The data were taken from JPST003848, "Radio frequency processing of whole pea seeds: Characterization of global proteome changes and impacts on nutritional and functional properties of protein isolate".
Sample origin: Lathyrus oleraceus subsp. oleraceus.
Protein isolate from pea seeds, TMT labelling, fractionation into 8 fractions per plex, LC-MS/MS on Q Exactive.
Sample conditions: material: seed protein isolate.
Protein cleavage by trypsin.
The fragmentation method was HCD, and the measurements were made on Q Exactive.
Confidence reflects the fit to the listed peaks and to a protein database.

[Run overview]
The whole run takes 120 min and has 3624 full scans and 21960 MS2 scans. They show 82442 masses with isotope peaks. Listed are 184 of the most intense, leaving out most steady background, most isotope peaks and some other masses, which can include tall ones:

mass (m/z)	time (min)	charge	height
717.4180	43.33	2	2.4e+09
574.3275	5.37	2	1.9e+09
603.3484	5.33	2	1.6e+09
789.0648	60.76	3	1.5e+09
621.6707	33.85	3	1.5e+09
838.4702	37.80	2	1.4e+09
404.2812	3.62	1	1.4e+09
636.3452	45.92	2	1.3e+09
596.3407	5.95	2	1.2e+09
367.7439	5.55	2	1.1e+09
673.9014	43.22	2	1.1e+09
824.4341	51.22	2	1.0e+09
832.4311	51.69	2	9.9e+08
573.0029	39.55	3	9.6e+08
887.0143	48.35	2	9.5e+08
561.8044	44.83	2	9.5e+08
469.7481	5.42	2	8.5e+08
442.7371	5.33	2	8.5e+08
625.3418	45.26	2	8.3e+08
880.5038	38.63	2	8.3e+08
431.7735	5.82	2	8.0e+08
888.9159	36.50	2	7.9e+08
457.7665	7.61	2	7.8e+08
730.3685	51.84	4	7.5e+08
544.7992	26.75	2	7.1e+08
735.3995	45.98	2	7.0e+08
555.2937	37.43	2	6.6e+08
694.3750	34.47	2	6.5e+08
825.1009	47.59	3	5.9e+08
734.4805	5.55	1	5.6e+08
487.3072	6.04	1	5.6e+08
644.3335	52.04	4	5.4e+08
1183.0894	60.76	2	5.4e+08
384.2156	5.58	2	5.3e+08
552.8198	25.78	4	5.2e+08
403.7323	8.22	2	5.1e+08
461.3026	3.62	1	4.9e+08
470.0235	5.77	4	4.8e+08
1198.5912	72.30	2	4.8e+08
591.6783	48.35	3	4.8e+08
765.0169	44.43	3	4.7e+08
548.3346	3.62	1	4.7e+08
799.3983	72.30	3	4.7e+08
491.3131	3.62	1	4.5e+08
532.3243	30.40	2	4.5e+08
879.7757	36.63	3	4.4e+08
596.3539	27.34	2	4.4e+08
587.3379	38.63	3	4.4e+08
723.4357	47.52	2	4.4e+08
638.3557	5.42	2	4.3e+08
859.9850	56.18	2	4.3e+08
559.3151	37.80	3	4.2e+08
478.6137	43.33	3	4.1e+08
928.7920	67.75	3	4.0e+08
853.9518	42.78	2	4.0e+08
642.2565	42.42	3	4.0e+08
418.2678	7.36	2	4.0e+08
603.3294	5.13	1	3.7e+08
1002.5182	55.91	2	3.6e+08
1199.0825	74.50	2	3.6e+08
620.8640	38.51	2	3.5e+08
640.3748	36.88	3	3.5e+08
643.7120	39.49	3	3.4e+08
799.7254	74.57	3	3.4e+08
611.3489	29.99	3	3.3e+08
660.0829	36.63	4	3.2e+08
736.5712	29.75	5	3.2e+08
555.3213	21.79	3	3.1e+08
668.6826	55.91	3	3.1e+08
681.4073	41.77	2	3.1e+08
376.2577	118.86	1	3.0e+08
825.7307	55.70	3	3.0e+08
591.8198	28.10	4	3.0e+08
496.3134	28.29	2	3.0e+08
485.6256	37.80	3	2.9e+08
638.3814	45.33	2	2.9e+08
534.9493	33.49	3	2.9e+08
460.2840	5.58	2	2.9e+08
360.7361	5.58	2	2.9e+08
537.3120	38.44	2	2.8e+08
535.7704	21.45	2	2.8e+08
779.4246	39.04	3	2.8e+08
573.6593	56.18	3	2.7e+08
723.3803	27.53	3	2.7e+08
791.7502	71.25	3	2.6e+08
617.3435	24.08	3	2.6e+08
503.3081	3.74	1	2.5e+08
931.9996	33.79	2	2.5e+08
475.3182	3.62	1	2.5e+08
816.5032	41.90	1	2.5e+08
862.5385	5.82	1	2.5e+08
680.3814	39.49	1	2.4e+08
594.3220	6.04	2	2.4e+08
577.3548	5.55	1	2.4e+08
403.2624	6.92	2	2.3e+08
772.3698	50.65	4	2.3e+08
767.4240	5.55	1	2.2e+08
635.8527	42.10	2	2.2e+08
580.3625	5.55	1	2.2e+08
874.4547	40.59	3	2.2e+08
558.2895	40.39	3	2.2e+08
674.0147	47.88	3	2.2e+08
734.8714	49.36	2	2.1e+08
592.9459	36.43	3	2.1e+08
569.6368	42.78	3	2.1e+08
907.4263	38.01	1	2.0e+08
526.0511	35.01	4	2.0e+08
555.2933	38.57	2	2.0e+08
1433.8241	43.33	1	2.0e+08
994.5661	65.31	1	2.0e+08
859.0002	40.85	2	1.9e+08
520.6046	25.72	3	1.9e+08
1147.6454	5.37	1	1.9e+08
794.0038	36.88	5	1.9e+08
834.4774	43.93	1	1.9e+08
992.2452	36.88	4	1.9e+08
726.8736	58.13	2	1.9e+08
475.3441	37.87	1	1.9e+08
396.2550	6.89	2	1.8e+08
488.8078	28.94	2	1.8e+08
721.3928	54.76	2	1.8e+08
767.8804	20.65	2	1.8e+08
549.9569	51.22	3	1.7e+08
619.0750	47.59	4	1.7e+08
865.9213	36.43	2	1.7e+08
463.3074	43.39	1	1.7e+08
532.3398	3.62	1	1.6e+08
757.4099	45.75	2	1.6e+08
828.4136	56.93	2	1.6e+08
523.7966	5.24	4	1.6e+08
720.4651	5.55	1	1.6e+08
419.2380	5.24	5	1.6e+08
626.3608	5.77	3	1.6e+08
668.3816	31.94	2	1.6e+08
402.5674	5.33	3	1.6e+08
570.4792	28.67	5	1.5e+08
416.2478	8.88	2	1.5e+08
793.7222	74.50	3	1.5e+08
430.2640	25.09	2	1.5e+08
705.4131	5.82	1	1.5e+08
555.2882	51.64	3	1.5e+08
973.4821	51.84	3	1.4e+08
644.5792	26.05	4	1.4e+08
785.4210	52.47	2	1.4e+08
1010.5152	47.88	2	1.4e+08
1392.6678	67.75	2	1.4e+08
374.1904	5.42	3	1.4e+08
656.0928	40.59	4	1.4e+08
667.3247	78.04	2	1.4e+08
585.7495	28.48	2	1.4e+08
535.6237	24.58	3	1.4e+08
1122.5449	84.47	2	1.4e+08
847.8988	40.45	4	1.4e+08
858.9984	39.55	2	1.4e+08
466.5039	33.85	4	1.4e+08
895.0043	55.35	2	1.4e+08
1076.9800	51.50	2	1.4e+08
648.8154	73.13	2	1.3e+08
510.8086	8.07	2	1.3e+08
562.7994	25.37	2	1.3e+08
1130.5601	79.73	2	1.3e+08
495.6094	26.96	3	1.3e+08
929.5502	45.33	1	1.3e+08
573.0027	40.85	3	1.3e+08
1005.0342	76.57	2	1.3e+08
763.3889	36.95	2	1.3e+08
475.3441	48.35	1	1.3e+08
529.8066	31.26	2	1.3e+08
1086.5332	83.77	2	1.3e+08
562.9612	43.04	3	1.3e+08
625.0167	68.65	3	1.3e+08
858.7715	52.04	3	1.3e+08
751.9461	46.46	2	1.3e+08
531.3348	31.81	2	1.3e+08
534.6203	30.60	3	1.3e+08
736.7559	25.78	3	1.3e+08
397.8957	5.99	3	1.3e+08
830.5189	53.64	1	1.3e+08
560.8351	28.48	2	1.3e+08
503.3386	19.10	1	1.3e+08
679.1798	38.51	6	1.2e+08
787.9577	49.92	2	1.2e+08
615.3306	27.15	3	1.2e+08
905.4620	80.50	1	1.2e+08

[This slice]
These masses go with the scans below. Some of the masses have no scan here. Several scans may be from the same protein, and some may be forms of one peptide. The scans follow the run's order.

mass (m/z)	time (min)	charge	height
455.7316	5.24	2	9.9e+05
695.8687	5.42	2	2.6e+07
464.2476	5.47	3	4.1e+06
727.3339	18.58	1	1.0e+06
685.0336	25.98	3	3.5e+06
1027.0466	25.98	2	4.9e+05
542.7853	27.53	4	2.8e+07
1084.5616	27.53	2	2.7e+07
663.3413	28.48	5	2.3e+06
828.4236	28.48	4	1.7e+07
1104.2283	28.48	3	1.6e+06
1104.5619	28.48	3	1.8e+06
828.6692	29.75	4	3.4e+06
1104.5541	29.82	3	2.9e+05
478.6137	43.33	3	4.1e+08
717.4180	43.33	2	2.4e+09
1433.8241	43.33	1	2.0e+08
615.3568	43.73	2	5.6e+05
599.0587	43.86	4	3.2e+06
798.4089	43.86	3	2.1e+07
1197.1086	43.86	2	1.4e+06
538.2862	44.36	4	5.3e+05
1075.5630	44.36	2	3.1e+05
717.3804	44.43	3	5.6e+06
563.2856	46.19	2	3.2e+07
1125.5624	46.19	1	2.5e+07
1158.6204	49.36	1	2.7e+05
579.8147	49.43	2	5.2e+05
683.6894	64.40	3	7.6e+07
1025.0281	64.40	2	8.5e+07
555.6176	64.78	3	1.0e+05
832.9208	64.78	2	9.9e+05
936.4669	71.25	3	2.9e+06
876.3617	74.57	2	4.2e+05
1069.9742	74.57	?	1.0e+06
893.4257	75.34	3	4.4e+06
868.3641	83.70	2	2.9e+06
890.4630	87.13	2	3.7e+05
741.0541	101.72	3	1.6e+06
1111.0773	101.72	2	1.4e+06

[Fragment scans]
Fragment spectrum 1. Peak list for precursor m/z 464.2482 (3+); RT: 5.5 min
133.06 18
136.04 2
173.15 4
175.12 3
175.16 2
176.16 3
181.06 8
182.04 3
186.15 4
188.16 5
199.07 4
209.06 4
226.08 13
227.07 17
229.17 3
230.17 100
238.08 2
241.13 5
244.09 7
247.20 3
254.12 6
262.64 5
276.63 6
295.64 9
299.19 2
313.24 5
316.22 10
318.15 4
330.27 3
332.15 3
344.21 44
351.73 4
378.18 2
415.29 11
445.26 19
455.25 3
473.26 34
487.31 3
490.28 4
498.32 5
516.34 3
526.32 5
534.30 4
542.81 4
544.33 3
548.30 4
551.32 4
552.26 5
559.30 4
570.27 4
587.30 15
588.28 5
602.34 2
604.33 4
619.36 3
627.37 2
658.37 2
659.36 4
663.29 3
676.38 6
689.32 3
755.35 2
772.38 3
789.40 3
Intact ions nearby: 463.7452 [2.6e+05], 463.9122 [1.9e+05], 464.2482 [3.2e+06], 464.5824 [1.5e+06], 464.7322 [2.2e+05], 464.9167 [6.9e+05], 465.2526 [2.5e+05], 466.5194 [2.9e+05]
Fragment ions:
- 133.06: y1
- 619.36: y3
- 676.38: y4
- 344.21: b1
- 473.26: b2
- 587.30: b3
- 772.38: b5
- 244.09: y2-H2O
- 602.34: y3-NH3
- 658.37: y4-H2O
- 659.36: y4-NH3
- 455.25: b2-H2O
- 570.27: b3-NH3
- 755.35: b5-NH3
- 316.22: a1
- 445.26: a2
- 559.30: a3
- 526.32: internal-GK(tmt)E-H2O
- 544.33: internal-GK(tmt)E
- 230.17: cleaved tag
Proposed peptide: (tmt)-NENQGK(tmt)EN [99%]

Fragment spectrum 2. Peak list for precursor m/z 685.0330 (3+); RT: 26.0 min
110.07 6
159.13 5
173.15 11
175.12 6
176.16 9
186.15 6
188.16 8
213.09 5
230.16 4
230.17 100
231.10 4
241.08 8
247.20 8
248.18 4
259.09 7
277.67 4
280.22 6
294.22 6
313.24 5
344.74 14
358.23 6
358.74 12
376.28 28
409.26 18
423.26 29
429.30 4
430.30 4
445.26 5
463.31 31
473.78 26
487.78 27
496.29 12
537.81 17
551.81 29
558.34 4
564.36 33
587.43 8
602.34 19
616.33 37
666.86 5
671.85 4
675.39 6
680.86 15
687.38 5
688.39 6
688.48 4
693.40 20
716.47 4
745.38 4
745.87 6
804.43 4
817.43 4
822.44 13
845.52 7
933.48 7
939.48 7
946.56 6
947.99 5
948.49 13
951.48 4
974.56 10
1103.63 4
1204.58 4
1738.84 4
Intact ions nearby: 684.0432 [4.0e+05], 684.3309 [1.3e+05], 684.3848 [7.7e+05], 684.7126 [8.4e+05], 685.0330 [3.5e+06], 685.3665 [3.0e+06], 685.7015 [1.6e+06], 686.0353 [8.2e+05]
Fragment ions:
- 376.28: y1
- 463.31: y2
- 564.36: y3
- 693.40: y4
- 822.44: y5
- 951.48: y6
- 587.43: b1
- 294.22: b1^2+
- 716.47: b2
- 358.74: b2^2+
- 845.52: b3
- 423.26: b3^2+
- 974.56: b4
- 487.78: b4^2+
- 551.81: b5^2+
- 616.33: b6^2+
- 680.86: b7^2+
- 745.38: b8^2+
- 675.39: y4-H2O
- 804.43: y5-H2O
- 933.48: y6-H2O
- 671.85: b7-H2O^2+
- 688.48: a2
- 946.56: a4
- 213.09: internal-ET-H2O
- 231.10: internal-ET
- 241.08: internal-EE-H2O
- 259.09: internal-EE
- 230.17: cleaved tag
- 745.87: b8^2+ 13C
Proposed peptide: (tmt)-K(tmt)EEEQEEETSK(tmt) [99%]

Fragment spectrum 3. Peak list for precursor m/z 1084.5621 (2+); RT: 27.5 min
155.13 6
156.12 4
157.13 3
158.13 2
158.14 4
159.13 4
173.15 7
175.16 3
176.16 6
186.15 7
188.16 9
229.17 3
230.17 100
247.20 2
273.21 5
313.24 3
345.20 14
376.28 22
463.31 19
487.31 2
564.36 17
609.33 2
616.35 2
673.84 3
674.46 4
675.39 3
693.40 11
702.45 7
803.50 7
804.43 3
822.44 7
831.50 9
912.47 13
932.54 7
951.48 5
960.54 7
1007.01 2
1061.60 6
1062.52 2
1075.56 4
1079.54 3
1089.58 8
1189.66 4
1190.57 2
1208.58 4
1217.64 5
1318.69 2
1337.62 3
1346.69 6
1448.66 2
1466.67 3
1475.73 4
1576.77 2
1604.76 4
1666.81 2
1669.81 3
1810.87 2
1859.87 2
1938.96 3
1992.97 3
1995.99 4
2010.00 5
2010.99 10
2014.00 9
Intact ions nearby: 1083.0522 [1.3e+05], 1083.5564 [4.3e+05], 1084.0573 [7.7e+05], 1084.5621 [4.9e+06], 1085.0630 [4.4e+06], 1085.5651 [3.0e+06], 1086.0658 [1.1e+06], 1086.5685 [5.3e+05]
Relative to scan 2, this peptide measures about 115.03 Da heavier. Shared peaks include that scan's y1, y2, y3, y4, y5 and y6. Moved by the same mass, divided by the ion's charge: scan 2's b1 to 702.45 (b2 here), b2 to 831.50 (b3 here), b3 to 960.54 (b4 here), b4 to 1089.58 (b5 here), b5^2+ to 609.33 (b6^2+ here).
Fragment ions:
- 376.28: y1
- 463.31: y2
- 564.36: y3
- 693.40: y4
- 822.44: y5
- 951.48: y6
- 1079.54: y7
- 1208.58: y8
- 1337.62: y9
- 1466.67: y10
- 912.47: y11^2+
- 345.20: b1
- 702.45: b2
- 831.50: b3
- 960.54: b4
- 1089.58: b5
- 1217.64: b6
- 609.33: b6^2+
- 1346.69: b7
- 673.84: b7^2+
- 1475.73: b8
- 1604.76: b9
- 675.39: y4-H2O
- 804.43: y5-H2O
- 1062.52: y7-NH3
- 1190.57: y8-H2O
- 1448.66: y10-H2O
- 674.46: a2
- 803.50: a3
- 932.54: a4
- 1318.69: a7
- 1576.77: a9
- 1075.56: precursor-H2O^2+
- 487.31: internal-K(tmt)E
- 616.35: internal-K(tmt)EE
- 230.17: cleaved tag
Proposed peptide: (tmt)-DK(tmt)EEEQEEETSK(tmt) [99%]

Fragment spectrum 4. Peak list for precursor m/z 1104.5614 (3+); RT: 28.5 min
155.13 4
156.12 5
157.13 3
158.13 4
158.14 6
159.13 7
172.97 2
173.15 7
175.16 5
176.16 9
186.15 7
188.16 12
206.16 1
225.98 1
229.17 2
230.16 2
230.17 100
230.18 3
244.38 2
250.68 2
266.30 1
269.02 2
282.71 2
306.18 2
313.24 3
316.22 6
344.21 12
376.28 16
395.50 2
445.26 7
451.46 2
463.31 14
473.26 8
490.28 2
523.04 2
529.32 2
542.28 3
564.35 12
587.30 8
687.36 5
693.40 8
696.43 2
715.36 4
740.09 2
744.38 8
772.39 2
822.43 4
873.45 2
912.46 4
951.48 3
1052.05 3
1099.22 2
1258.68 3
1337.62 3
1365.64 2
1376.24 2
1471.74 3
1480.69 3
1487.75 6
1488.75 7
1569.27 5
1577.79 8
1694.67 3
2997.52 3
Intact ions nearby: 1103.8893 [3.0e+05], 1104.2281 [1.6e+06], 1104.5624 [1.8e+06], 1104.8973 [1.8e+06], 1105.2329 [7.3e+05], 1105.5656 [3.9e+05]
Fragment ions:
- 376.28: y1
- 463.31: y2
- 564.35: y3
- 693.40: y4
- 822.43: y5
- 951.48: y6
- 1337.62: y9
- 912.46: y11^2+
- 344.21: b1
- 473.26: b2
- 587.30: b3
- 715.36: b4
- 1258.68: b7
- 1487.75: b9
- 744.38: b9^2+
- 1052.05: b12^2+
- 1365.64: b17-NH3^2+
- 316.22: a1
- 445.26: a2
- 687.36: a4
- 230.17: cleaved tag
- 1488.75: b9 13C
Proposed peptide: (tmt)-NENQGK(tmt)ENDK(tmt)EEEQEEETSK(tmt) as its M+1 isotope [99%]

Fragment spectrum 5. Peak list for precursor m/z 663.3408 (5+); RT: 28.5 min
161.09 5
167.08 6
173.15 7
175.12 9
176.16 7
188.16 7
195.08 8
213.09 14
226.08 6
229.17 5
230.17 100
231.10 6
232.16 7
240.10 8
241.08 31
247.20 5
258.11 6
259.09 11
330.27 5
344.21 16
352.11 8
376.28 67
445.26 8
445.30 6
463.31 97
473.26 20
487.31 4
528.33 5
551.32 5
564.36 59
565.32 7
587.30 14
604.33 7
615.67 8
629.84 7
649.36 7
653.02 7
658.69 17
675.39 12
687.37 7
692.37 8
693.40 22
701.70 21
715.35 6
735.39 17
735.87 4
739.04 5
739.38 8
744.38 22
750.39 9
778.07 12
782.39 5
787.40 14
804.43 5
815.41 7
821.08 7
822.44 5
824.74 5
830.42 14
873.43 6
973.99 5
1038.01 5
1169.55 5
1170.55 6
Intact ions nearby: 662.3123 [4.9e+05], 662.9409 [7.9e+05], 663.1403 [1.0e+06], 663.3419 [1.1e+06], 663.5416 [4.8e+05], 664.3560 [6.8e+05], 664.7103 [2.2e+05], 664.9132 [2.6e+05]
Fragment ions:
- 376.28: y1
- 463.31: y2
- 232.16: y2^2+
- 564.36: y3
- 693.40: y4
- 822.44: y5
- 344.21: b1
- 473.26: b2
- 587.30: b3
- 715.35: b4
- 565.32: b6^2+
- 629.84: b7^2+
- 744.38: b9^2+
- 615.67: b10^3+
- 658.69: b11^3+
- 701.70: b12^3+
- 787.40: b14^3+
- 830.42: b15^3+
- 873.43: b16^3+
- 445.30: y2-H2O
- 675.39: y4-H2O
- 804.43: y5-H2O
- 735.87: b9-NH3^2+
- 445.26: a2
- 213.09: internal-ET-H2O
- 231.10: internal-ET
- 240.10: internal-EQ-H2O
- 241.08: internal-EE-H2O
- 258.11: internal-EQ
- 259.09: internal-EE
- 487.31: internal-K(tmt)E
- 230.17: cleaved tag
Proposed peptide: (tmt)-NENQGK(tmt)ENDK(tmt)EEEQEEETSK(tmt) as its M+2 isotope [98%]

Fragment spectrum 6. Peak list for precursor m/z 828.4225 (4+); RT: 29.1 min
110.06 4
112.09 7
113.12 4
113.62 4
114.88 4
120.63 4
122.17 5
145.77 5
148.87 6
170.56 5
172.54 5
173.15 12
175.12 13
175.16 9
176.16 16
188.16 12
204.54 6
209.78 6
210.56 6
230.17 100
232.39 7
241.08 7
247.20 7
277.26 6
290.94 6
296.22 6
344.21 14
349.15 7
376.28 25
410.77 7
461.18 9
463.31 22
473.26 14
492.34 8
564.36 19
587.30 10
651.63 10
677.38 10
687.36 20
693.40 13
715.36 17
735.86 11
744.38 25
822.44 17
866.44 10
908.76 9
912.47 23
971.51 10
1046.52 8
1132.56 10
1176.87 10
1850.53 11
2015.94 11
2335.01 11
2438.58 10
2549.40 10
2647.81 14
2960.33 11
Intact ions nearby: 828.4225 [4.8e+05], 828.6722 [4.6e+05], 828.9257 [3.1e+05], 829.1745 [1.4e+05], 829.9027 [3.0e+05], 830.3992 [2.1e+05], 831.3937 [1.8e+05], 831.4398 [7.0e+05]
Against scan 3, this peptide measures about 1142.55 Da heavier. The peaks in common include scan 3's y1, y2, y3, y4, y5 and y11^2+.
Fragment ions:
- 376.28: y1
- 463.31: y2
- 564.36: y3
- 693.40: y4
- 822.44: y5
- 912.47: y11^2+
- 344.21: b1
- 473.26: b2
- 587.30: b3
- 715.36: b4
- 744.38: b9^2+
- 735.86: b9-NH3^2+
- 687.36: a4
- 230.17: cleaved tag
Proposed peptide: (tmt)-NENQGK(tmt)ENDK(tmt)EEEQEEETSK(tmt) [99%]

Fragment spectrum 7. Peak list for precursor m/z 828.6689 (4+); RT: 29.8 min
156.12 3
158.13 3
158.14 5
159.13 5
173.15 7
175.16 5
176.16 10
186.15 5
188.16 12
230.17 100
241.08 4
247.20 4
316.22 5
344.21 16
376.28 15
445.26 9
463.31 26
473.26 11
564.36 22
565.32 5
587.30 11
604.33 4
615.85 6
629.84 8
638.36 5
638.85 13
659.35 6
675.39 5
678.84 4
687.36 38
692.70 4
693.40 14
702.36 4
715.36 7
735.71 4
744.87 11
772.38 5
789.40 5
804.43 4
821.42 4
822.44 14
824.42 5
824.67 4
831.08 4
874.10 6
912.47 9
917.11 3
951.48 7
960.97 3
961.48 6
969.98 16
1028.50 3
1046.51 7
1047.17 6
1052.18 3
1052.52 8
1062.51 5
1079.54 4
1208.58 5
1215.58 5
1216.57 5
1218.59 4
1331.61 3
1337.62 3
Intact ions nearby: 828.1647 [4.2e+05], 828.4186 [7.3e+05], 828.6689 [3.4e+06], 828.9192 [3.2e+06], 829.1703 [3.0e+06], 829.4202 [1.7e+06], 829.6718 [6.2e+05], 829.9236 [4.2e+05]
Against scan 6, the neutral mass is about 0.99 Da heavier. The peaks in common include scan 6's b3, b4, y1, y2, y3, y4, y5 and y11^2+. Shifted by that mass, divided by the ion's charge: that scan's b9^2+ to 744.87.
Fragment ions:
- 376.28: y1
- 463.31: y2
- 564.36: y3
- 693.40: y4
- 822.44: y5
- 951.48: y6
- 1079.54: y7
- 1208.58: y8
- 1337.62: y9
- 912.47: y11^2+
- 969.98: y12^2+
- 344.21: b1
- 473.26: b2
- 587.30: b3
- 715.36: b4
- 772.38: b5
- 565.32: b6^2+
- 629.84: b7^2+
- 687.36: b8^2+
- 744.87: b9^2+
- 675.39: y4-H2O
- 804.43: y5-H2O
- 1062.51: y7-NH3
- 960.97: y12-H2O^2+
- 678.84: b8-NH3^2+
- 316.22: a1
- 445.26: a2
- 824.42: precursor-NH3^4+
- 230.17: cleaved tag
- 824.67: precursor-NH3^4+ 13C
- 961.48: y12-H2O^2+ 13C
Proposed peptide: (tmt)-NENQGK(tmt)EN(deam)DK(tmt)EEEQEEETSK(tmt) [99%]

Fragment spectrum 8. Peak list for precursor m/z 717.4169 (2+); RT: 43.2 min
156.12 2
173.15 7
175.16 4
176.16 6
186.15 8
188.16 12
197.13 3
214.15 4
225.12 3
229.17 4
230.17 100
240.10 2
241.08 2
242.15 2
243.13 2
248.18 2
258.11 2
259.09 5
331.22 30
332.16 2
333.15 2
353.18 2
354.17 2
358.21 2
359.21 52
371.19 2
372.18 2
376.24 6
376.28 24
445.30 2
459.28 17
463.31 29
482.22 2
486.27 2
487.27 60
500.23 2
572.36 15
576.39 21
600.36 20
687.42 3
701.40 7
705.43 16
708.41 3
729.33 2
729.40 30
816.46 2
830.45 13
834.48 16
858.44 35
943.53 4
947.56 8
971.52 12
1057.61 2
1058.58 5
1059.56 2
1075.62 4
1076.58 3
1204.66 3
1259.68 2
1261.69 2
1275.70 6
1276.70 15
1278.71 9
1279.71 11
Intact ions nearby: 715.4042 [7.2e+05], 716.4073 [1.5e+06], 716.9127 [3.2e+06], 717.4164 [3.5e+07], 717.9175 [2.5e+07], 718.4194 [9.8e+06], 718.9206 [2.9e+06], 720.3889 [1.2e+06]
Fragment ions:
- 376.28: y1
- 463.31: y2
- 576.39: y3
- 705.43: y4
- 834.48: y5
- 947.56: y6
- 1075.62: y7
- 359.21: b1
- 487.27: b2
- 600.36: b3
- 729.40: b4
- 858.44: b5
- 971.52: b6
- 445.30: y2-H2O
- 687.42: y4-H2O
- 816.46: y5-H2O
- 1057.61: y7-H2O
- 331.22: a1
- 459.28: a2
- 572.36: a3
- 701.40: a4
- 830.45: a5
- 943.53: a6
- 708.41: precursor-H2O^2+
- 214.15: internal-QI-CO
- 225.12: internal-IE-H2O
- 241.08: internal-EE-H2O
- 242.15: internal-QI
- 243.13: internal-IE
- 259.09: internal-EE
- 353.18: internal-QIE-H2O
- 354.17: internal-IEE-H2O
- 371.19: internal-QIE
- 372.18: internal-IEE
- 500.23: internal-QIEE
- 230.17: cleaved tag
Proposed peptide: (tmt)-EQIEELSK(tmt) [99%]

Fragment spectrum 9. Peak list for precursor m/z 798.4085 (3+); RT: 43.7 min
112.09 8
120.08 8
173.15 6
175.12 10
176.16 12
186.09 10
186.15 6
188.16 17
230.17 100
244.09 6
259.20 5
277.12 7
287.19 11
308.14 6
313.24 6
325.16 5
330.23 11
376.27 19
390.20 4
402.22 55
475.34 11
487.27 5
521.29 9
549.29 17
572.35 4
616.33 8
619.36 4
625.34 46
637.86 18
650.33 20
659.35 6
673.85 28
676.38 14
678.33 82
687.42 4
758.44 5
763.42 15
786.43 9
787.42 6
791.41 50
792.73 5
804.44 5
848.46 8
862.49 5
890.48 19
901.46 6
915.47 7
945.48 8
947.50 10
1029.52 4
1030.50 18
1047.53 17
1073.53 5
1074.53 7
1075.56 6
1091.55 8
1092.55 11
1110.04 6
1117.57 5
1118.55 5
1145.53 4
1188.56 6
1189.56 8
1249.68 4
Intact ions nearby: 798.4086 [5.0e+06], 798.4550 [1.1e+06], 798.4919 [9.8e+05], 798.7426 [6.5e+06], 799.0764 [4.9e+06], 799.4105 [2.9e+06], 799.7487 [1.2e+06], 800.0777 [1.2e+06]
Fragment ions:
- 619.36: y3
- 676.38: y4
- 804.44: y5
- 1047.53: y7
- 287.19: b1
- 402.22: b2
- 549.29: b3
- 678.33: b4
- 791.41: b5
- 890.48: b6
- 947.50: b7
- 1075.56: b8
- 616.33: b9^2+
- 673.85: b10^2+
- 244.09: y2-H2O
- 659.35: y4-NH3
- 786.43: y5-H2O
- 787.42: y5-NH3
- 901.46: y6-NH3
- 1029.52: y7-H2O
- 1030.50: y7-NH3
- 1145.53: y8-NH3
- 259.20: a1
- 521.29: a3
- 650.33: a4
- 763.42: a5
- 862.49: a6
- 792.73: precursor-NH3^3+
- 186.09: internal-GQ
- 277.12: internal-FE
- 390.20: internal-FEL
- 112.09: Imm-R-NH3
- 120.08: Imm-F
- 230.17: cleaved tag
Proposed peptide: (tmt)-GDFELVGQRN(deam)ENQGK(tmt)EN [95%]

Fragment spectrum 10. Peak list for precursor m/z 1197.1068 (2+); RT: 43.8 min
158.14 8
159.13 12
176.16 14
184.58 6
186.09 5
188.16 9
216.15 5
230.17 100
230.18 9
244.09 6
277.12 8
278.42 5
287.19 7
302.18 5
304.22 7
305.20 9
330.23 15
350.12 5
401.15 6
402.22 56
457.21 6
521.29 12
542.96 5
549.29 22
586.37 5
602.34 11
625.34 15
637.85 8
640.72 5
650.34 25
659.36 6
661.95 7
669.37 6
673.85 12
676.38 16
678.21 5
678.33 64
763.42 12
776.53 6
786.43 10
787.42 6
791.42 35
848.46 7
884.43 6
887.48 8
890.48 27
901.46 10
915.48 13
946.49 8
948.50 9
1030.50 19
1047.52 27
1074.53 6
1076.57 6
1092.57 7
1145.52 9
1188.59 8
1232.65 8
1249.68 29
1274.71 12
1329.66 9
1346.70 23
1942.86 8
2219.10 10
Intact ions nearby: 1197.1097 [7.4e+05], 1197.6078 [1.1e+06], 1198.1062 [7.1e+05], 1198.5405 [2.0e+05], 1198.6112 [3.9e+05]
Same neutral mass as scan 9, in a different charge state and at about the same time. Shared peaks include scan 9's b2, b3, b4, b5, b6, b10^2+, y4 and y7.
Fragment ions:
- 676.38: y4
- 1047.52: y7
- 287.19: b1
- 402.22: b2
- 549.29: b3
- 678.33: b4
- 791.42: b5
- 890.48: b6
- 1346.70: b10
- 673.85: b10^2+
- 244.09: y2-H2O
- 659.36: y4-NH3
- 786.43: y5-H2O
- 787.42: y5-NH3
- 901.46: y6-NH3
- 1030.50: y7-NH3
- 1145.52: y8-NH3
- 1329.66: b10-NH3
- 521.29: a3
- 650.34: a4
- 763.42: a5
- 1188.59: precursor-NH3^2+
- 186.09: internal-GQ
- 277.12: internal-FE
- 230.17: cleaved tag
Proposed peptide: (tmt)-GDFELVGQRN(deam)ENQGK(tmt)EN [90%]

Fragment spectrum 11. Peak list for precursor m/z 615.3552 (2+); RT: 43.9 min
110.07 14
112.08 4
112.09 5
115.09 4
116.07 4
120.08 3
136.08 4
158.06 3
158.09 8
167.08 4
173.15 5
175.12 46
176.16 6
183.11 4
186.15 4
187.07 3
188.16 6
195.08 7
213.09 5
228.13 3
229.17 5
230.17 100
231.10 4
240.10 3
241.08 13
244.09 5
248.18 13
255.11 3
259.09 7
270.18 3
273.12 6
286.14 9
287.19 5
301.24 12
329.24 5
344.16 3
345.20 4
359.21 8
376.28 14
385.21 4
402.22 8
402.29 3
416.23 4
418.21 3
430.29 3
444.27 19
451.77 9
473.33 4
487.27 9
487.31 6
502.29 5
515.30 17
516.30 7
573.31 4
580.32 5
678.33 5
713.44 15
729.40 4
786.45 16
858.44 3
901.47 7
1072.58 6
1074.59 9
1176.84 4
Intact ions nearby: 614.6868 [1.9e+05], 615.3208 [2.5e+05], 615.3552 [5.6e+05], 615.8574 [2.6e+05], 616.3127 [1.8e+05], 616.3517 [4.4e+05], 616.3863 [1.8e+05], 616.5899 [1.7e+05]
Fragment ions:
- 175.12: y1
- 418.21: y4
- 786.45: y8
- 901.47: y9
- 329.24: b1
- 444.27: b2
- 515.30: b3
- 713.44: b5
- 158.09: y1-NH3
- 273.12: y2-NH3
- 344.16: y3-NH3
- 301.24: a1
- 487.31: a3
- 228.13: internal-VGA
- 244.09: internal-GAD
- 270.18: internal-AVV
- 286.14: internal-DAV
- 385.21: internal-DAVV
- 112.09: Imm-R-NH3
- 230.17: cleaved tag
Proposed peptide: (tmt)-VDAVVVGADR [99%]

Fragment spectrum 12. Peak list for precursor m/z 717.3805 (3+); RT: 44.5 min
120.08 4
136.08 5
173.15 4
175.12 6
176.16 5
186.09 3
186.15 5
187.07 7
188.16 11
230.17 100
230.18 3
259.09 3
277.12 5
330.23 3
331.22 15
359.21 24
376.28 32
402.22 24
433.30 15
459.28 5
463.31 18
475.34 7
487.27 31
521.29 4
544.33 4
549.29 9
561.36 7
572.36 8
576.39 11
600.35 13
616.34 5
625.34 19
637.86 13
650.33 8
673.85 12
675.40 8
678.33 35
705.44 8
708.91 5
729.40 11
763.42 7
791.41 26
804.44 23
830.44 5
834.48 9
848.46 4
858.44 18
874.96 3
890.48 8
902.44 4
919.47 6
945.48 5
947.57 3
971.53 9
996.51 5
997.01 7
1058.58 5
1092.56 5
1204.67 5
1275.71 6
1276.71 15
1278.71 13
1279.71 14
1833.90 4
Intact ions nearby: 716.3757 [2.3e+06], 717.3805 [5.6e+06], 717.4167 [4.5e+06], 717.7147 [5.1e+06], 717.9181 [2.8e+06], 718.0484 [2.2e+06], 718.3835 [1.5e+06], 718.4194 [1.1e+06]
Compared with scan 10, this peptide measures about 243.08 Da lighter. Shared peaks include that scan's b2, b3, b4, b5, b6 and b10^2+. Shifted by that mass: scan 10's y4 to 433.30 (y2 here), y7 to 804.44 (y5 here).
Fragment ions:
- 376.28: y1
- 433.30: y2
- 561.36: y3
- 675.40: y4
- 804.44: y5
- 919.47: y6
- 874.96: y13^2+
- 402.22: b2
- 549.29: b3
- 678.33: b4
- 791.41: b5
- 890.48: b6
- 616.34: b9^2+
- 673.85: b10^2+
- 544.33: y3-NH3
- 902.44: y6-NH3
- 521.29: a3
- 650.33: a4
- 763.42: a5
- 120.08: Imm-F
- 230.17: cleaved tag
Proposed peptide: (tmt)-GDFELVGQRN(deam)ENQGK(tmt) [99%]

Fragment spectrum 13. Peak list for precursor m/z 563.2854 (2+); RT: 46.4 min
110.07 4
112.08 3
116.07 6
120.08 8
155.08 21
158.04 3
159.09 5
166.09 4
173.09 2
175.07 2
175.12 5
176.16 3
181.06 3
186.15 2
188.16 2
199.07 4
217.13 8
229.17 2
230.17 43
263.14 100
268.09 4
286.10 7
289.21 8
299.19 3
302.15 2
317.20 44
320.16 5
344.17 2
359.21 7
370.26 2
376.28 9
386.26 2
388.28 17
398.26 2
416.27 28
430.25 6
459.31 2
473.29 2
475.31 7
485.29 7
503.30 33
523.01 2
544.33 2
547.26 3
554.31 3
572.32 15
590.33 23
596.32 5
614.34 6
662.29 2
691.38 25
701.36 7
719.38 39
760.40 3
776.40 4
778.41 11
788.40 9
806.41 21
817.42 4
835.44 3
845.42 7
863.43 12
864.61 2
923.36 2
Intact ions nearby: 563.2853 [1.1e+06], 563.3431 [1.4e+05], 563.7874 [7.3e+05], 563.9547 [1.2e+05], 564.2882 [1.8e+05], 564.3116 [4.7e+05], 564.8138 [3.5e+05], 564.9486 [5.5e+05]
Fragment ions:
- 166.09: y1
- 263.14: y2
- 320.16: y3
- 317.20: b1
- 416.27: b2
- 503.30: b3
- 590.33: b4
- 719.38: b5
- 806.41: b6
- 863.43: b7
- 302.15: y3-H2O
- 398.26: b2-H2O
- 485.29: b3-H2O
- 572.32: b4-H2O
- 701.36: b5-H2O
- 788.40: b6-H2O
- 845.42: b7-H2O
- 289.21: a1
- 388.28: a2
- 475.31: a3
- 691.38: a5
- 778.41: a6
- 835.44: a7
- 155.08: internal-GP
- 175.07: internal-SS
- 120.08: Imm-F
- 230.17: cleaved tag
Proposed peptide: (tmt)-SVSSESGPF [99%]

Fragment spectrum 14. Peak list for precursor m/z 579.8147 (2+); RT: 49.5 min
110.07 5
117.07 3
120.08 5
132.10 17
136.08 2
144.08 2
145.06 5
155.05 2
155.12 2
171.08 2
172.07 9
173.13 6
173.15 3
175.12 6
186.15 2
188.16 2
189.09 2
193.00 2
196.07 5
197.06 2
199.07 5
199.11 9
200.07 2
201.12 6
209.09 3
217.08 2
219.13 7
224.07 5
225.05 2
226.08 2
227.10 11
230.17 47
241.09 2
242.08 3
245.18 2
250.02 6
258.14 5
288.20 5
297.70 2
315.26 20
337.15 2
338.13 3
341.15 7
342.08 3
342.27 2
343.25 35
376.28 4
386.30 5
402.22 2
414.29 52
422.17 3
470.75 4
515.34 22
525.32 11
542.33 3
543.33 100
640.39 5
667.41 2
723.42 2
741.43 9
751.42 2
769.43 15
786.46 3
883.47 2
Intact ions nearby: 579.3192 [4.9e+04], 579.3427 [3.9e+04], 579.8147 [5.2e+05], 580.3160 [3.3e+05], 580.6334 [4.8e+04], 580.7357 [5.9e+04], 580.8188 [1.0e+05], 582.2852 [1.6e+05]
Fragment ions:
- 132.10: y1
- 219.13: y2
- 343.25: b1
- 414.29: b2
- 543.33: b3
- 640.39: b4
- 769.43: b5
- 883.47: b6
- 201.12: y2-H2O
- 258.14: y3-H2O
- 525.32: b3-H2O
- 751.42: b5-H2O
- 315.26: a1
- 386.30: a2
- 515.34: a3
- 741.43: a5
- 117.07: internal-GS-CO
- 144.08: internal-NG-CO
- 145.06: internal-GS
- 172.07: internal-NG
- 199.11: internal-EP-CO
- 209.09: internal-EP-H2O
- 227.10: internal-EP
- 341.15: internal-PEN
- 230.17: cleaved tag
Proposed peptide: (tmt)-IAEPENGSL [99%]

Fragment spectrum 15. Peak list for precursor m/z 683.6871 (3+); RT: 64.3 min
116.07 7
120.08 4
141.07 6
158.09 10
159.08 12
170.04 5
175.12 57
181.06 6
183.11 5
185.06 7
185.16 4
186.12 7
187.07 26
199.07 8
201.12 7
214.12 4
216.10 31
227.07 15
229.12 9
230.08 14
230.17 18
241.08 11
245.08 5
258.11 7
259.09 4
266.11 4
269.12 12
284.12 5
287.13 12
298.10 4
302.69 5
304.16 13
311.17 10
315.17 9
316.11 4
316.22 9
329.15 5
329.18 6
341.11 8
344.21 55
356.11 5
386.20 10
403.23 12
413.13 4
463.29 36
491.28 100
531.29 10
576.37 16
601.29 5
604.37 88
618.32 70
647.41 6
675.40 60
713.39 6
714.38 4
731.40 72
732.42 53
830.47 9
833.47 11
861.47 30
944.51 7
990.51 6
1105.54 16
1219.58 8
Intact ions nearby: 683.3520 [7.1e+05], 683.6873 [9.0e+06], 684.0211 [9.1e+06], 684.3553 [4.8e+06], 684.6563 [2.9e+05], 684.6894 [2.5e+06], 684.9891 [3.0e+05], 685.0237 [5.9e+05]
Fragment ions:
- 175.12: y1
- 304.16: y2
- 403.23: y3
- 531.29: y4
- 618.32: y5
- 731.40: y6
- 830.47: y7
- 944.51: y8
- 344.21: b1
- 491.28: b2
- 604.37: b3
- 675.40: b4
- 732.42: b5
- 861.47: b6
- 990.51: b7
- 1105.54: b8
- 1219.58: b9
- 158.09: y1-NH3
- 287.13: y2-NH3
- 386.20: y3-NH3
- 601.29: y5-NH3
- 713.39: y6-H2O
- 714.38: y6-NH3
- 316.22: a1
- 463.29: a2
- 576.37: a3
- 647.41: a4
- 833.47: a6
- 159.08: internal-GE-CO
- 183.11: internal-IS-H2O
- 186.12: internal-NV-CO
- 187.07: internal-GE
- 201.12: internal-IS
- 214.12: internal-NV
- 216.10: internal-SQ
- 227.07: internal-ED-H2O
- 229.12: internal-VE
- 230.08: internal-DN
- 241.08: internal-EE-H2O
- 245.08: internal-ED
- 258.11: internal-AGE
- 259.09: internal-EE
- 298.10: internal-GEE-H2O
- 311.17: internal-ISQ-H2O
- 315.17: internal-SQV
- 316.11: internal-GEE
- 329.15: internal-DNV
- 329.18: internal-ISQ
- 120.08: Imm-F
- 230.17: cleaved tag
Proposed peptide: (tmt)-NFLAGEEDNVISQVER [99%]

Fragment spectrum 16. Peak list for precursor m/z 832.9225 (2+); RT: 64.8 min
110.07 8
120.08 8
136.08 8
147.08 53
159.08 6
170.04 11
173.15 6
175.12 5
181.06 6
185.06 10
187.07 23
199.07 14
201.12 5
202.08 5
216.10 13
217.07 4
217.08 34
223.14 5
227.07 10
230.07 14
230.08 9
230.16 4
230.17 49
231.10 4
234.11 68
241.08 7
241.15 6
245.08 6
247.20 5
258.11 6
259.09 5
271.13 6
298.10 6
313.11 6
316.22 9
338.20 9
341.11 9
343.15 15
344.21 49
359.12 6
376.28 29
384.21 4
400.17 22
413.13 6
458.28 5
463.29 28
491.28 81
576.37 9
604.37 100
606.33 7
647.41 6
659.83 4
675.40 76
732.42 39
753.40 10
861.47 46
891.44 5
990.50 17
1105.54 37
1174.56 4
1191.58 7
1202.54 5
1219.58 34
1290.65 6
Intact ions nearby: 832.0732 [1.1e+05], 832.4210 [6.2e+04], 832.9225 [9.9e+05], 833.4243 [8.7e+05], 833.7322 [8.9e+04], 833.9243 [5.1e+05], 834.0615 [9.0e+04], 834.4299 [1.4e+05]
Compared with scan 15, this peptide measures about 384.21 Da lighter. Recurring here: that scan's b2, b3, b4, b5, b6, b7, b8 and b9. Shifted by that mass: scan 15's y4 to 147.08 (y1 here), y5 to 234.11 (y2 here).
Fragment ions:
- 147.08: y1
- 234.11: y2
- 1174.56: y11
- 344.21: b1
- 491.28: b2
- 604.37: b3
- 675.40: b4
- 732.42: b5
- 861.47: b6
- 990.50: b7
- 1105.54: b8
- 1219.58: b9
- 216.10: y2-H2O
- 217.08: y2-NH3
- 1202.54: b9-NH3
- 316.22: a1
- 463.29: a2
- 576.37: a3
- 647.41: a4
- 1191.58: a9
- 159.08: internal-GE-CO
- 187.07: internal-GE
- 201.12: internal-IS
- 202.08: internal-DN-CO
- 227.07: internal-ED-H2O
- 230.08: internal-DN
- 231.10: internal-EE-CO
- 241.08: internal-EE-H2O
- 245.08: internal-ED
- 258.11: internal-AGE
- 259.09: internal-EE
- 341.11: internal-EDN-H2O
- 359.12: internal-EDN
- 120.08: Imm-F
- 230.17: cleaved tag
Proposed peptide: (tmt)-NFLAGEEDNVISQ [99%]

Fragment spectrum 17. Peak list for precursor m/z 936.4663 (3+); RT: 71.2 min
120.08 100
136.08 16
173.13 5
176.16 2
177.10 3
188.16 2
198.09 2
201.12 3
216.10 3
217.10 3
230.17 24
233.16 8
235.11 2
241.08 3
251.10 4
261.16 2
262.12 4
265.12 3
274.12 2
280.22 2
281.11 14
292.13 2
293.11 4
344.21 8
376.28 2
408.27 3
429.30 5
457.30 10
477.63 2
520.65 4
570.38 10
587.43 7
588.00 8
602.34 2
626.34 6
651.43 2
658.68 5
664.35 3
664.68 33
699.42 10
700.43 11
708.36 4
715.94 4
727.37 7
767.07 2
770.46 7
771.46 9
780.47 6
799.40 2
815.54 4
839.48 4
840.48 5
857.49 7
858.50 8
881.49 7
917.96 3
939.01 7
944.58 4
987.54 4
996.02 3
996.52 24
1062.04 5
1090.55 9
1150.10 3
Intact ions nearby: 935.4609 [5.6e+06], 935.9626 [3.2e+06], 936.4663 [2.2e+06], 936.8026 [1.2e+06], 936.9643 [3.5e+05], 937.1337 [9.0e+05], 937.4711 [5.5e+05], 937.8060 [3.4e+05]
Fragment ions:
- 281.11: y2
- 587.43: b1
- 815.54: b3
- 408.27: b3^2+
- 944.58: b4
- 651.43: b5^2+
- 715.94: b6^2+
- 780.47: b7^2+
- 881.49: b9^2+
- 939.01: b10^2+
- 996.52: b11^2+
- 1062.04: b12^2+
- 1090.55: b13^2+
- 771.46: b7-H2O^2+
- 173.13: internal-SL-CO
- 201.12: internal-SL
- 217.10: internal-FS-H2O
- 233.16: internal-LF-CO
- 235.11: internal-FS
- 261.16: internal-LF
- 274.12: internal-GFS-H2O
- 292.13: internal-GFS
- 120.08: Imm-F
- 230.17: cleaved tag
Proposed peptide: (tmt)-K(tmt)VEEK(tmt)EESDDDMGFSLFD [99%]

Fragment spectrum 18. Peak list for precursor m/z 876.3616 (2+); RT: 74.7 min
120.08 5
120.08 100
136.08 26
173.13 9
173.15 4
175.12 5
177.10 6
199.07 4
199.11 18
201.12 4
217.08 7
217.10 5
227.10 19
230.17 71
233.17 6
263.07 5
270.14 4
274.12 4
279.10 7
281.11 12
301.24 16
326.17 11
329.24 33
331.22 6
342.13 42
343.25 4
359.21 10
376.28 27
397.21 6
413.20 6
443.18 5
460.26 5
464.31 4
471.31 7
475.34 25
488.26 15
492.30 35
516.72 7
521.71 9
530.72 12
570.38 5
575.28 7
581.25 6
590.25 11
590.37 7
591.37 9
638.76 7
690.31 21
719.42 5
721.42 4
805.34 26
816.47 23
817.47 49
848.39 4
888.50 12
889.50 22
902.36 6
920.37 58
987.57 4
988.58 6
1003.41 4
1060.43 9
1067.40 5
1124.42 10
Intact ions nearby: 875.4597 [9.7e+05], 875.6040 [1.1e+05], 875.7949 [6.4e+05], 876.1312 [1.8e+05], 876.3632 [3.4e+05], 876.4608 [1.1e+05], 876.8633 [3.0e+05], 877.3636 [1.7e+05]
Fragment ions:
- 281.11: y2
- 359.21: b1
- 488.26: b2
- 575.28: b3
- 690.31: b4
- 805.34: b5
- 920.37: b6
- 1067.40: b7
- 1124.42: b8
- 902.36: b6-H2O
- 1003.41: b7-CH4SO
- 1060.43: b8-CH4SO
- 331.22: a1
- 460.26: a2
- 120.08: Imm-F
- 230.17: cleaved tag
Proposed peptide: (tmt)-EESDDDM(ox)GFSLFD [99%]

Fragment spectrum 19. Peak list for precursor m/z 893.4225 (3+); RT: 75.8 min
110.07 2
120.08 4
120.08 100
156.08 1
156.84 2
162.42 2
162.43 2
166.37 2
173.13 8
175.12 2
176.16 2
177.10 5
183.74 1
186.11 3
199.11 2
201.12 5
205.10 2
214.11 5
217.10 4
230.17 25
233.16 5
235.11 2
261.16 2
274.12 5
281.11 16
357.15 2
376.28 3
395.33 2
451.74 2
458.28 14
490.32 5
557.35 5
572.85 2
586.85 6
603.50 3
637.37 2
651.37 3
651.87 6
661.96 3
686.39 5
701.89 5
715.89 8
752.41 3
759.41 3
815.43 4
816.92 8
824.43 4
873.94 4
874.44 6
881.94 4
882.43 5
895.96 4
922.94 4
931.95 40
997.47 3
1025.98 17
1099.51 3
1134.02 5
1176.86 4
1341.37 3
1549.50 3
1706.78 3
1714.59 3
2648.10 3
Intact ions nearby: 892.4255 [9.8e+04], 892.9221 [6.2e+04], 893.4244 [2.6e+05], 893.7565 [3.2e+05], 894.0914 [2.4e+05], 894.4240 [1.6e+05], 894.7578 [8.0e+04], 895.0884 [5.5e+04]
Compared with scan 17, the neutral mass is about 129.13 Da lighter. Recurring here: scan 17's y2. Moved by the same mass, divided by the ion's charge: scan 17's b3 to 686.39, b4 to 815.43, b5^2+ to 586.85, b6^2+ to 651.37, b7^2+ to 715.89.
Fragment ions:
- 281.11: y2
- 458.28: b1
- 557.35: b2
- 686.39: b3
- 815.43: b4
- 586.85: b5^2+
- 651.37: b6^2+
- 715.89: b7^2+
- 759.41: b8^2+
- 816.92: b9^2+
- 874.44: b10^2+
- 931.95: b11^2+
- 997.47: b12^2+
- 1025.98: b13^2+
- 1099.51: b14^2+
- 922.94: b11-H2O^2+
- 1134.02: b15-H2O^2+
- 173.13: internal-SL-CO
- 177.10: internal-GF-CO
- 201.12: internal-SL
- 205.10: internal-GF
- 217.10: internal-FS-H2O
- 233.16: internal-LF-CO
- 235.11: internal-FS
- 261.16: internal-LF
- 120.08: Imm-F
- 230.17: cleaved tag
Proposed peptide: (tmt)-K(succ)VEEK(tmt)EESDDDMGFSLFD [90%]

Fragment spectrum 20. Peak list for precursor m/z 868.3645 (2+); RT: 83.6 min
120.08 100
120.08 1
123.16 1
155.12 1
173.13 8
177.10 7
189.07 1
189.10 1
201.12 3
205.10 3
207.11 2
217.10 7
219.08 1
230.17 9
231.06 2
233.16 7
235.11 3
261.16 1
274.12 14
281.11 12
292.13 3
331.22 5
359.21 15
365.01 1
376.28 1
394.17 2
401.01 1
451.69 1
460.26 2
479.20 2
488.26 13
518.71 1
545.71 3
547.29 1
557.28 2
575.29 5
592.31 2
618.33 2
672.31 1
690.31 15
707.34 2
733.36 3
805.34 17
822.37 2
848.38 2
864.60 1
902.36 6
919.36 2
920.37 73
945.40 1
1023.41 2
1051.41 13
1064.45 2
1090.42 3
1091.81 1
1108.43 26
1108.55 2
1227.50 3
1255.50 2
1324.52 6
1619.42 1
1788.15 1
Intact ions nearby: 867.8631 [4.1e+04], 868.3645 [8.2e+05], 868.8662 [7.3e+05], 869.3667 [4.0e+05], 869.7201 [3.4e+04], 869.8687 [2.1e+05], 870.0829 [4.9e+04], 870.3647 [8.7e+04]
Relative to scan 18, the neutral mass is about 15.99 Da lighter. Shared peaks include scan 18's b1, b2, b3, b4, b5, b6 and y2. Shifted by that mass: that scan's b7 to 1051.41, b8 to 1108.43.
Fragment ions:
- 281.11: y2
- 359.21: b1
- 488.26: b2
- 575.29: b3
- 690.31: b4
- 805.34: b5
- 920.37: b6
- 1051.41: b7
- 1108.43: b8
- 1255.50: b9
- 557.28: b3-H2O
- 672.31: b4-H2O
- 902.36: b6-H2O
- 1090.42: b8-H2O
- 1324.52: b10-H2O
- 331.22: a1
- 460.26: a2
- 547.29: a3
- 1023.41: a7
- 1227.50: a9
- 173.13: internal-SL-CO
- 177.10: internal-GF-CO
- 189.07: internal-MG
- 201.12: internal-SL
- 205.10: internal-GF
- 207.11: internal-FS-CO
- 217.10: internal-FS-H2O
- 231.06: internal-DD
- 233.16: internal-LF-CO
- 235.11: internal-FS
- 261.16: internal-LF
- 274.12: internal-GFS-H2O
- 292.13: internal-GFS
- 120.08: Imm-F
- 230.17: cleaved tag
Proposed peptide: (tmt)-EESDDDMGFSLFD [99%]

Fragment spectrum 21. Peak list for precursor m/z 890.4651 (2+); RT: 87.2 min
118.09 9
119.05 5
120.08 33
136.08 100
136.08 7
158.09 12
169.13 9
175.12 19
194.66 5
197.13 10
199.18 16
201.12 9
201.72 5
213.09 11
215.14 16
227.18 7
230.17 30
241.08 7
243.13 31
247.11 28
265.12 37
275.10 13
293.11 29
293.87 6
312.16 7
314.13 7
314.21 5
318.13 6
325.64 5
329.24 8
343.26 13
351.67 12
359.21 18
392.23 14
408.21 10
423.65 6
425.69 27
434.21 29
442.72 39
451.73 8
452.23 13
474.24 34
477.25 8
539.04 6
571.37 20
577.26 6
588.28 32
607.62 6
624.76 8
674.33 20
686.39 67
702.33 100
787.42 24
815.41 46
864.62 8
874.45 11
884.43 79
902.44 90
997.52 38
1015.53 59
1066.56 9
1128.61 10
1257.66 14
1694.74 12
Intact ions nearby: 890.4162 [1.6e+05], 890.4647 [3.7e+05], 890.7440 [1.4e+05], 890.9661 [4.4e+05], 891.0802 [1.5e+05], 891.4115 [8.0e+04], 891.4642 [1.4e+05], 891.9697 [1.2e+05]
Fragment ions:
- 118.09: y1
- 359.21: b1
- 474.24: b2
- 588.28: b3
- 702.33: b4
- 815.41: b5
- 902.44: b6
- 1015.53: b7
- 1128.61: b8
- 1257.66: b9
- 884.43: b6-H2O
- 997.52: b7-H2O
- 674.33: a4
- 874.45: a6
- 199.18: internal-LI-CO
- 201.12: internal-LS
- 215.14: internal-IE-CO
- 227.18: internal-LI
- 243.13: internal-IE
- 265.12: internal-EY-CO
- 275.10: internal-EY-H2O
- 293.11: internal-EY
- 314.21: internal-LSL
- 136.08: Imm-Y
- 230.17: cleaved tag
Proposed peptide: (tmt)-EDNNLSLIEYELV [99%]

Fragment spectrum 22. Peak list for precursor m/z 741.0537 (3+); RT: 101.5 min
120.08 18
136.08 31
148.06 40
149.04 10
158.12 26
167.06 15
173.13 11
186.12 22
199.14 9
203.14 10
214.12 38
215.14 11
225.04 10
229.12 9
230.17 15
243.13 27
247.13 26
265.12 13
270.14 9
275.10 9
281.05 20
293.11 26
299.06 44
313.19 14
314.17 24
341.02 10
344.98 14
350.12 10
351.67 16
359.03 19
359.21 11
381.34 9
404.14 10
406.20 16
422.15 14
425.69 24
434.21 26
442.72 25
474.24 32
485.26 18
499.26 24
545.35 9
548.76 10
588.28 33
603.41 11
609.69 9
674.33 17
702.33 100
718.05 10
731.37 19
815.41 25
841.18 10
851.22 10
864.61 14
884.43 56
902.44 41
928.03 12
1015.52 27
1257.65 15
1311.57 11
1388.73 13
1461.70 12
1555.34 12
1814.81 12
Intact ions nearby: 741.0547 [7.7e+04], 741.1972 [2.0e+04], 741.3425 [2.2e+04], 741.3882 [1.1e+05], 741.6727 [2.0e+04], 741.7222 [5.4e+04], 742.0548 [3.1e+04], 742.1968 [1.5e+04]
Against scan 21, this peptide measures about 441.22 Da heavier. Shared peaks include that scan's b1, b2, b3, b4, b5, b6, b7 and b9.
Fragment ions:
- 148.06: y1
- 247.13: y2
- 359.21: b1
- 474.24: b2
- 588.28: b3
- 702.33: b4
- 815.41: b5
- 902.44: b6
- 1015.52: b7
- 1257.65: b9
- 229.12: y2-H2O
- 1388.73: y12-H2O
- 884.43: b6-H2O
- 674.33: a4
- 313.19: internal-VNV
- 404.14: internal-EYE-H2O
- 406.20: internal-IEY
- 422.15: internal-EYE
- 136.08: Imm-Y
- 230.17: cleaved tag
Proposed peptide: (tmt)-EDNNLSLIEYELVNVVE [99%]

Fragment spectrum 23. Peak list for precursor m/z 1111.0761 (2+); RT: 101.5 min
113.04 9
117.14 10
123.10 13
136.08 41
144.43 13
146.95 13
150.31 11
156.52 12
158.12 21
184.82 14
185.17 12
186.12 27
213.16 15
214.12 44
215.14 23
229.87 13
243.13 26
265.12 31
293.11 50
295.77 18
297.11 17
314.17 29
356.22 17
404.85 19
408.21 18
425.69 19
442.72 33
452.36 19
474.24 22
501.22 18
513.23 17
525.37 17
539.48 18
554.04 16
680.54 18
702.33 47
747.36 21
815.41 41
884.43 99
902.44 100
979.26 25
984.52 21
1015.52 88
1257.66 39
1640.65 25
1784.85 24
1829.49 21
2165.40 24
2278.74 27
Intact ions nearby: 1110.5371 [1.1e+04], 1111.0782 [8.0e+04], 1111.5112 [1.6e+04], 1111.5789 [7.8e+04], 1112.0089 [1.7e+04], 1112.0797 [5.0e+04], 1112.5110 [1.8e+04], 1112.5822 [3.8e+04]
Same neutral mass as scan 22, in a different charge state and at about the same time. Shared peaks include scan 22's b2, b4, b5, b6, b7 and b9.
Fragment ions:
- 474.24: b2
- 702.33: b4
- 815.41: b5
- 902.44: b6
- 1015.52: b7
- 1257.66: b9
- 884.43: b6-H2O
- 356.22: internal-LIE
- 136.08: Imm-Y
Proposed peptide: (tmt)-EDNNLSLIEYELVNVVE [90%]

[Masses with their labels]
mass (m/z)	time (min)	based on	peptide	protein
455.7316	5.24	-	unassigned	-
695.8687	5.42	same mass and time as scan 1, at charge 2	(tmt)-NENQGK(tmt)EN	vc-2
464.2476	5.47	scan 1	(tmt)-NENQGK(tmt)EN	vc-2
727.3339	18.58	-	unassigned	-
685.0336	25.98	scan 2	(tmt)-K(tmt)EEEQEEETSK(tmt)	vc-2
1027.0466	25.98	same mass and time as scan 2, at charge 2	(tmt)-K(tmt)EEEQEEETSK(tmt)	vc-2
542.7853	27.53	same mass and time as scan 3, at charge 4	(tmt)-DK(tmt)EEEQEEETSK(tmt)	vc-2
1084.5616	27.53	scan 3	(tmt)-DK(tmt)EEEQEEETSK(tmt)	vc-2
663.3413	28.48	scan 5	(tmt)-NENQGK(tmt)ENDK(tmt)EEEQEEETSK(tmt) as its M+2 isotope	vc-2
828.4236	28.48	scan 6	(tmt)-NENQGK(tmt)ENDK(tmt)EEEQEEETSK(tmt)	vc-2
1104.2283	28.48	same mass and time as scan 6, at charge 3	(tmt)-NENQGK(tmt)ENDK(tmt)EEEQEEETSK(tmt)	vc-2
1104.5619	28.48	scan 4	(tmt)-NENQGK(tmt)ENDK(tmt)EEEQEEETSK(tmt) as its M+1 isotope	vc-2
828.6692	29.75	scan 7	(tmt)-NENQGK(tmt)EN(deam)DK(tmt)EEEQEEETSK(tmt)	vc-2
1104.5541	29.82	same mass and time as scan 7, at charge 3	(tmt)-NENQGK(tmt)EN(deam)DK(tmt)EEEQEEETSK(tmt)	vc-2
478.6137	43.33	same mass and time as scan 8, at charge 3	(tmt)-EQIEELSK(tmt)	vc-2
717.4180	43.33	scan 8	(tmt)-EQIEELSK(tmt)	vc-2
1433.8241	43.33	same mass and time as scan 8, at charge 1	(tmt)-EQIEELSK(tmt)	vc-2
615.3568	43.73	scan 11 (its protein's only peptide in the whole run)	(tmt)-VDAVVVGADR	Methylthioribose-1-phosphate isomerase (A0A9D5BKZ2) (rests on one peptide)
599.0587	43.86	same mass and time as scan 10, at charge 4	(tmt)-GDFELVGQRN(deam)ENQGK(tmt)EN	vc-2
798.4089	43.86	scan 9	(tmt)-GDFELVGQRN(deam)ENQGK(tmt)EN	vc-2
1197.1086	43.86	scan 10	(tmt)-GDFELVGQRN(deam)ENQGK(tmt)EN	vc-2
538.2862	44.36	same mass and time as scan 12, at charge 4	(tmt)-GDFELVGQRN(deam)ENQGK(tmt)	vc-2
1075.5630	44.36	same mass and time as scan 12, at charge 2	(tmt)-GDFELVGQRN(deam)ENQGK(tmt)	vc-2
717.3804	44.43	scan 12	(tmt)-GDFELVGQRN(deam)ENQGK(tmt)	vc-2
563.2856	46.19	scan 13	(tmt)-SVSSESGPF	vc-2
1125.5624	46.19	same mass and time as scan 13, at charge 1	(tmt)-SVSSESGPF	vc-2
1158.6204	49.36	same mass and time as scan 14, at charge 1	(tmt)-IAEPENGSL	Asparagine synthetase [glutamine-hydrolyzing] (A0A9D5ACB3)
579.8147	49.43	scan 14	(tmt)-IAEPENGSL	Asparagine synthetase [glutamine-hydrolyzing] (A0A9D5ACB3)
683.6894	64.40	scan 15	(tmt)-NFLAGEEDNVISQVER	vc-2 (or a close relative)
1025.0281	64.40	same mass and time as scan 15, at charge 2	(tmt)-NFLAGEEDNVISQVER	vc-2 (or a close relative)
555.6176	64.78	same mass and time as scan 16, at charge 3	(tmt)-NFLAGEEDNVISQ	vc-2
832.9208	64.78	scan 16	(tmt)-NFLAGEEDNVISQ	vc-2
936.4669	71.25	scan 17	(tmt)-K(tmt)VEEK(tmt)EESDDDMGFSLFD	Uncharacterized protein (A0A9D5AMG1)
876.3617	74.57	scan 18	(tmt)-EESDDDM(ox)GFSLFD	Uncharacterized protein (A0A9D5AMG1)
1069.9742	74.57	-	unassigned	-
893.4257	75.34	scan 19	(tmt)-K(succ)VEEK(tmt)EESDDDMGFSLFD	Uncharacterized protein (A0A9D5AMG1)
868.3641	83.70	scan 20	(tmt)-EESDDDMGFSLFD	Uncharacterized protein (A0A9D5AMG1)
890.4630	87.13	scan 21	(tmt)-EDNNLSLIEYELV	Single-stranded DNA binding protein Ssb-like OB fold domain-containing protein (A0A9D4XED1)
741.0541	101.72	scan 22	(tmt)-EDNNLSLIEYELVNVVE	Single-stranded DNA binding protein Ssb-like OB fold domain-containing protein (A0A9D4XED1)
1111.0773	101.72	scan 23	(tmt)-EDNNLSLIEYELVNVVE	Single-stranded DNA binding protein Ssb-like OB fold domain-containing protein (A0A9D4XED1)

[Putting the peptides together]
- Scans 1, 2, 3, 4, 5, 6, 7, 8, 9, 10, 12, 13, 15 and 16: 10 peptides of Vicilin 47k (vc-2, D3VNE2). These scans cover residues 226-233, 242-250, 314-342 and 388-403 of its 438 residues. 1 of the peptides could also come from a close relative.
- Scans 17, 18, 19 and 20: 2 peptides of Uncharacterized protein (KIW84_057178, A0A9D5AMG1). These scans cover residues 98-115 of its 115 residues.
- Scans 21, 22 and 23: 2 peptides of Single-stranded DNA binding protein Ssb-like OB fold domain-containing protein (KIW84_043703, A0A9D4XED1). These scans cover residues 120-136 of its 136 residues.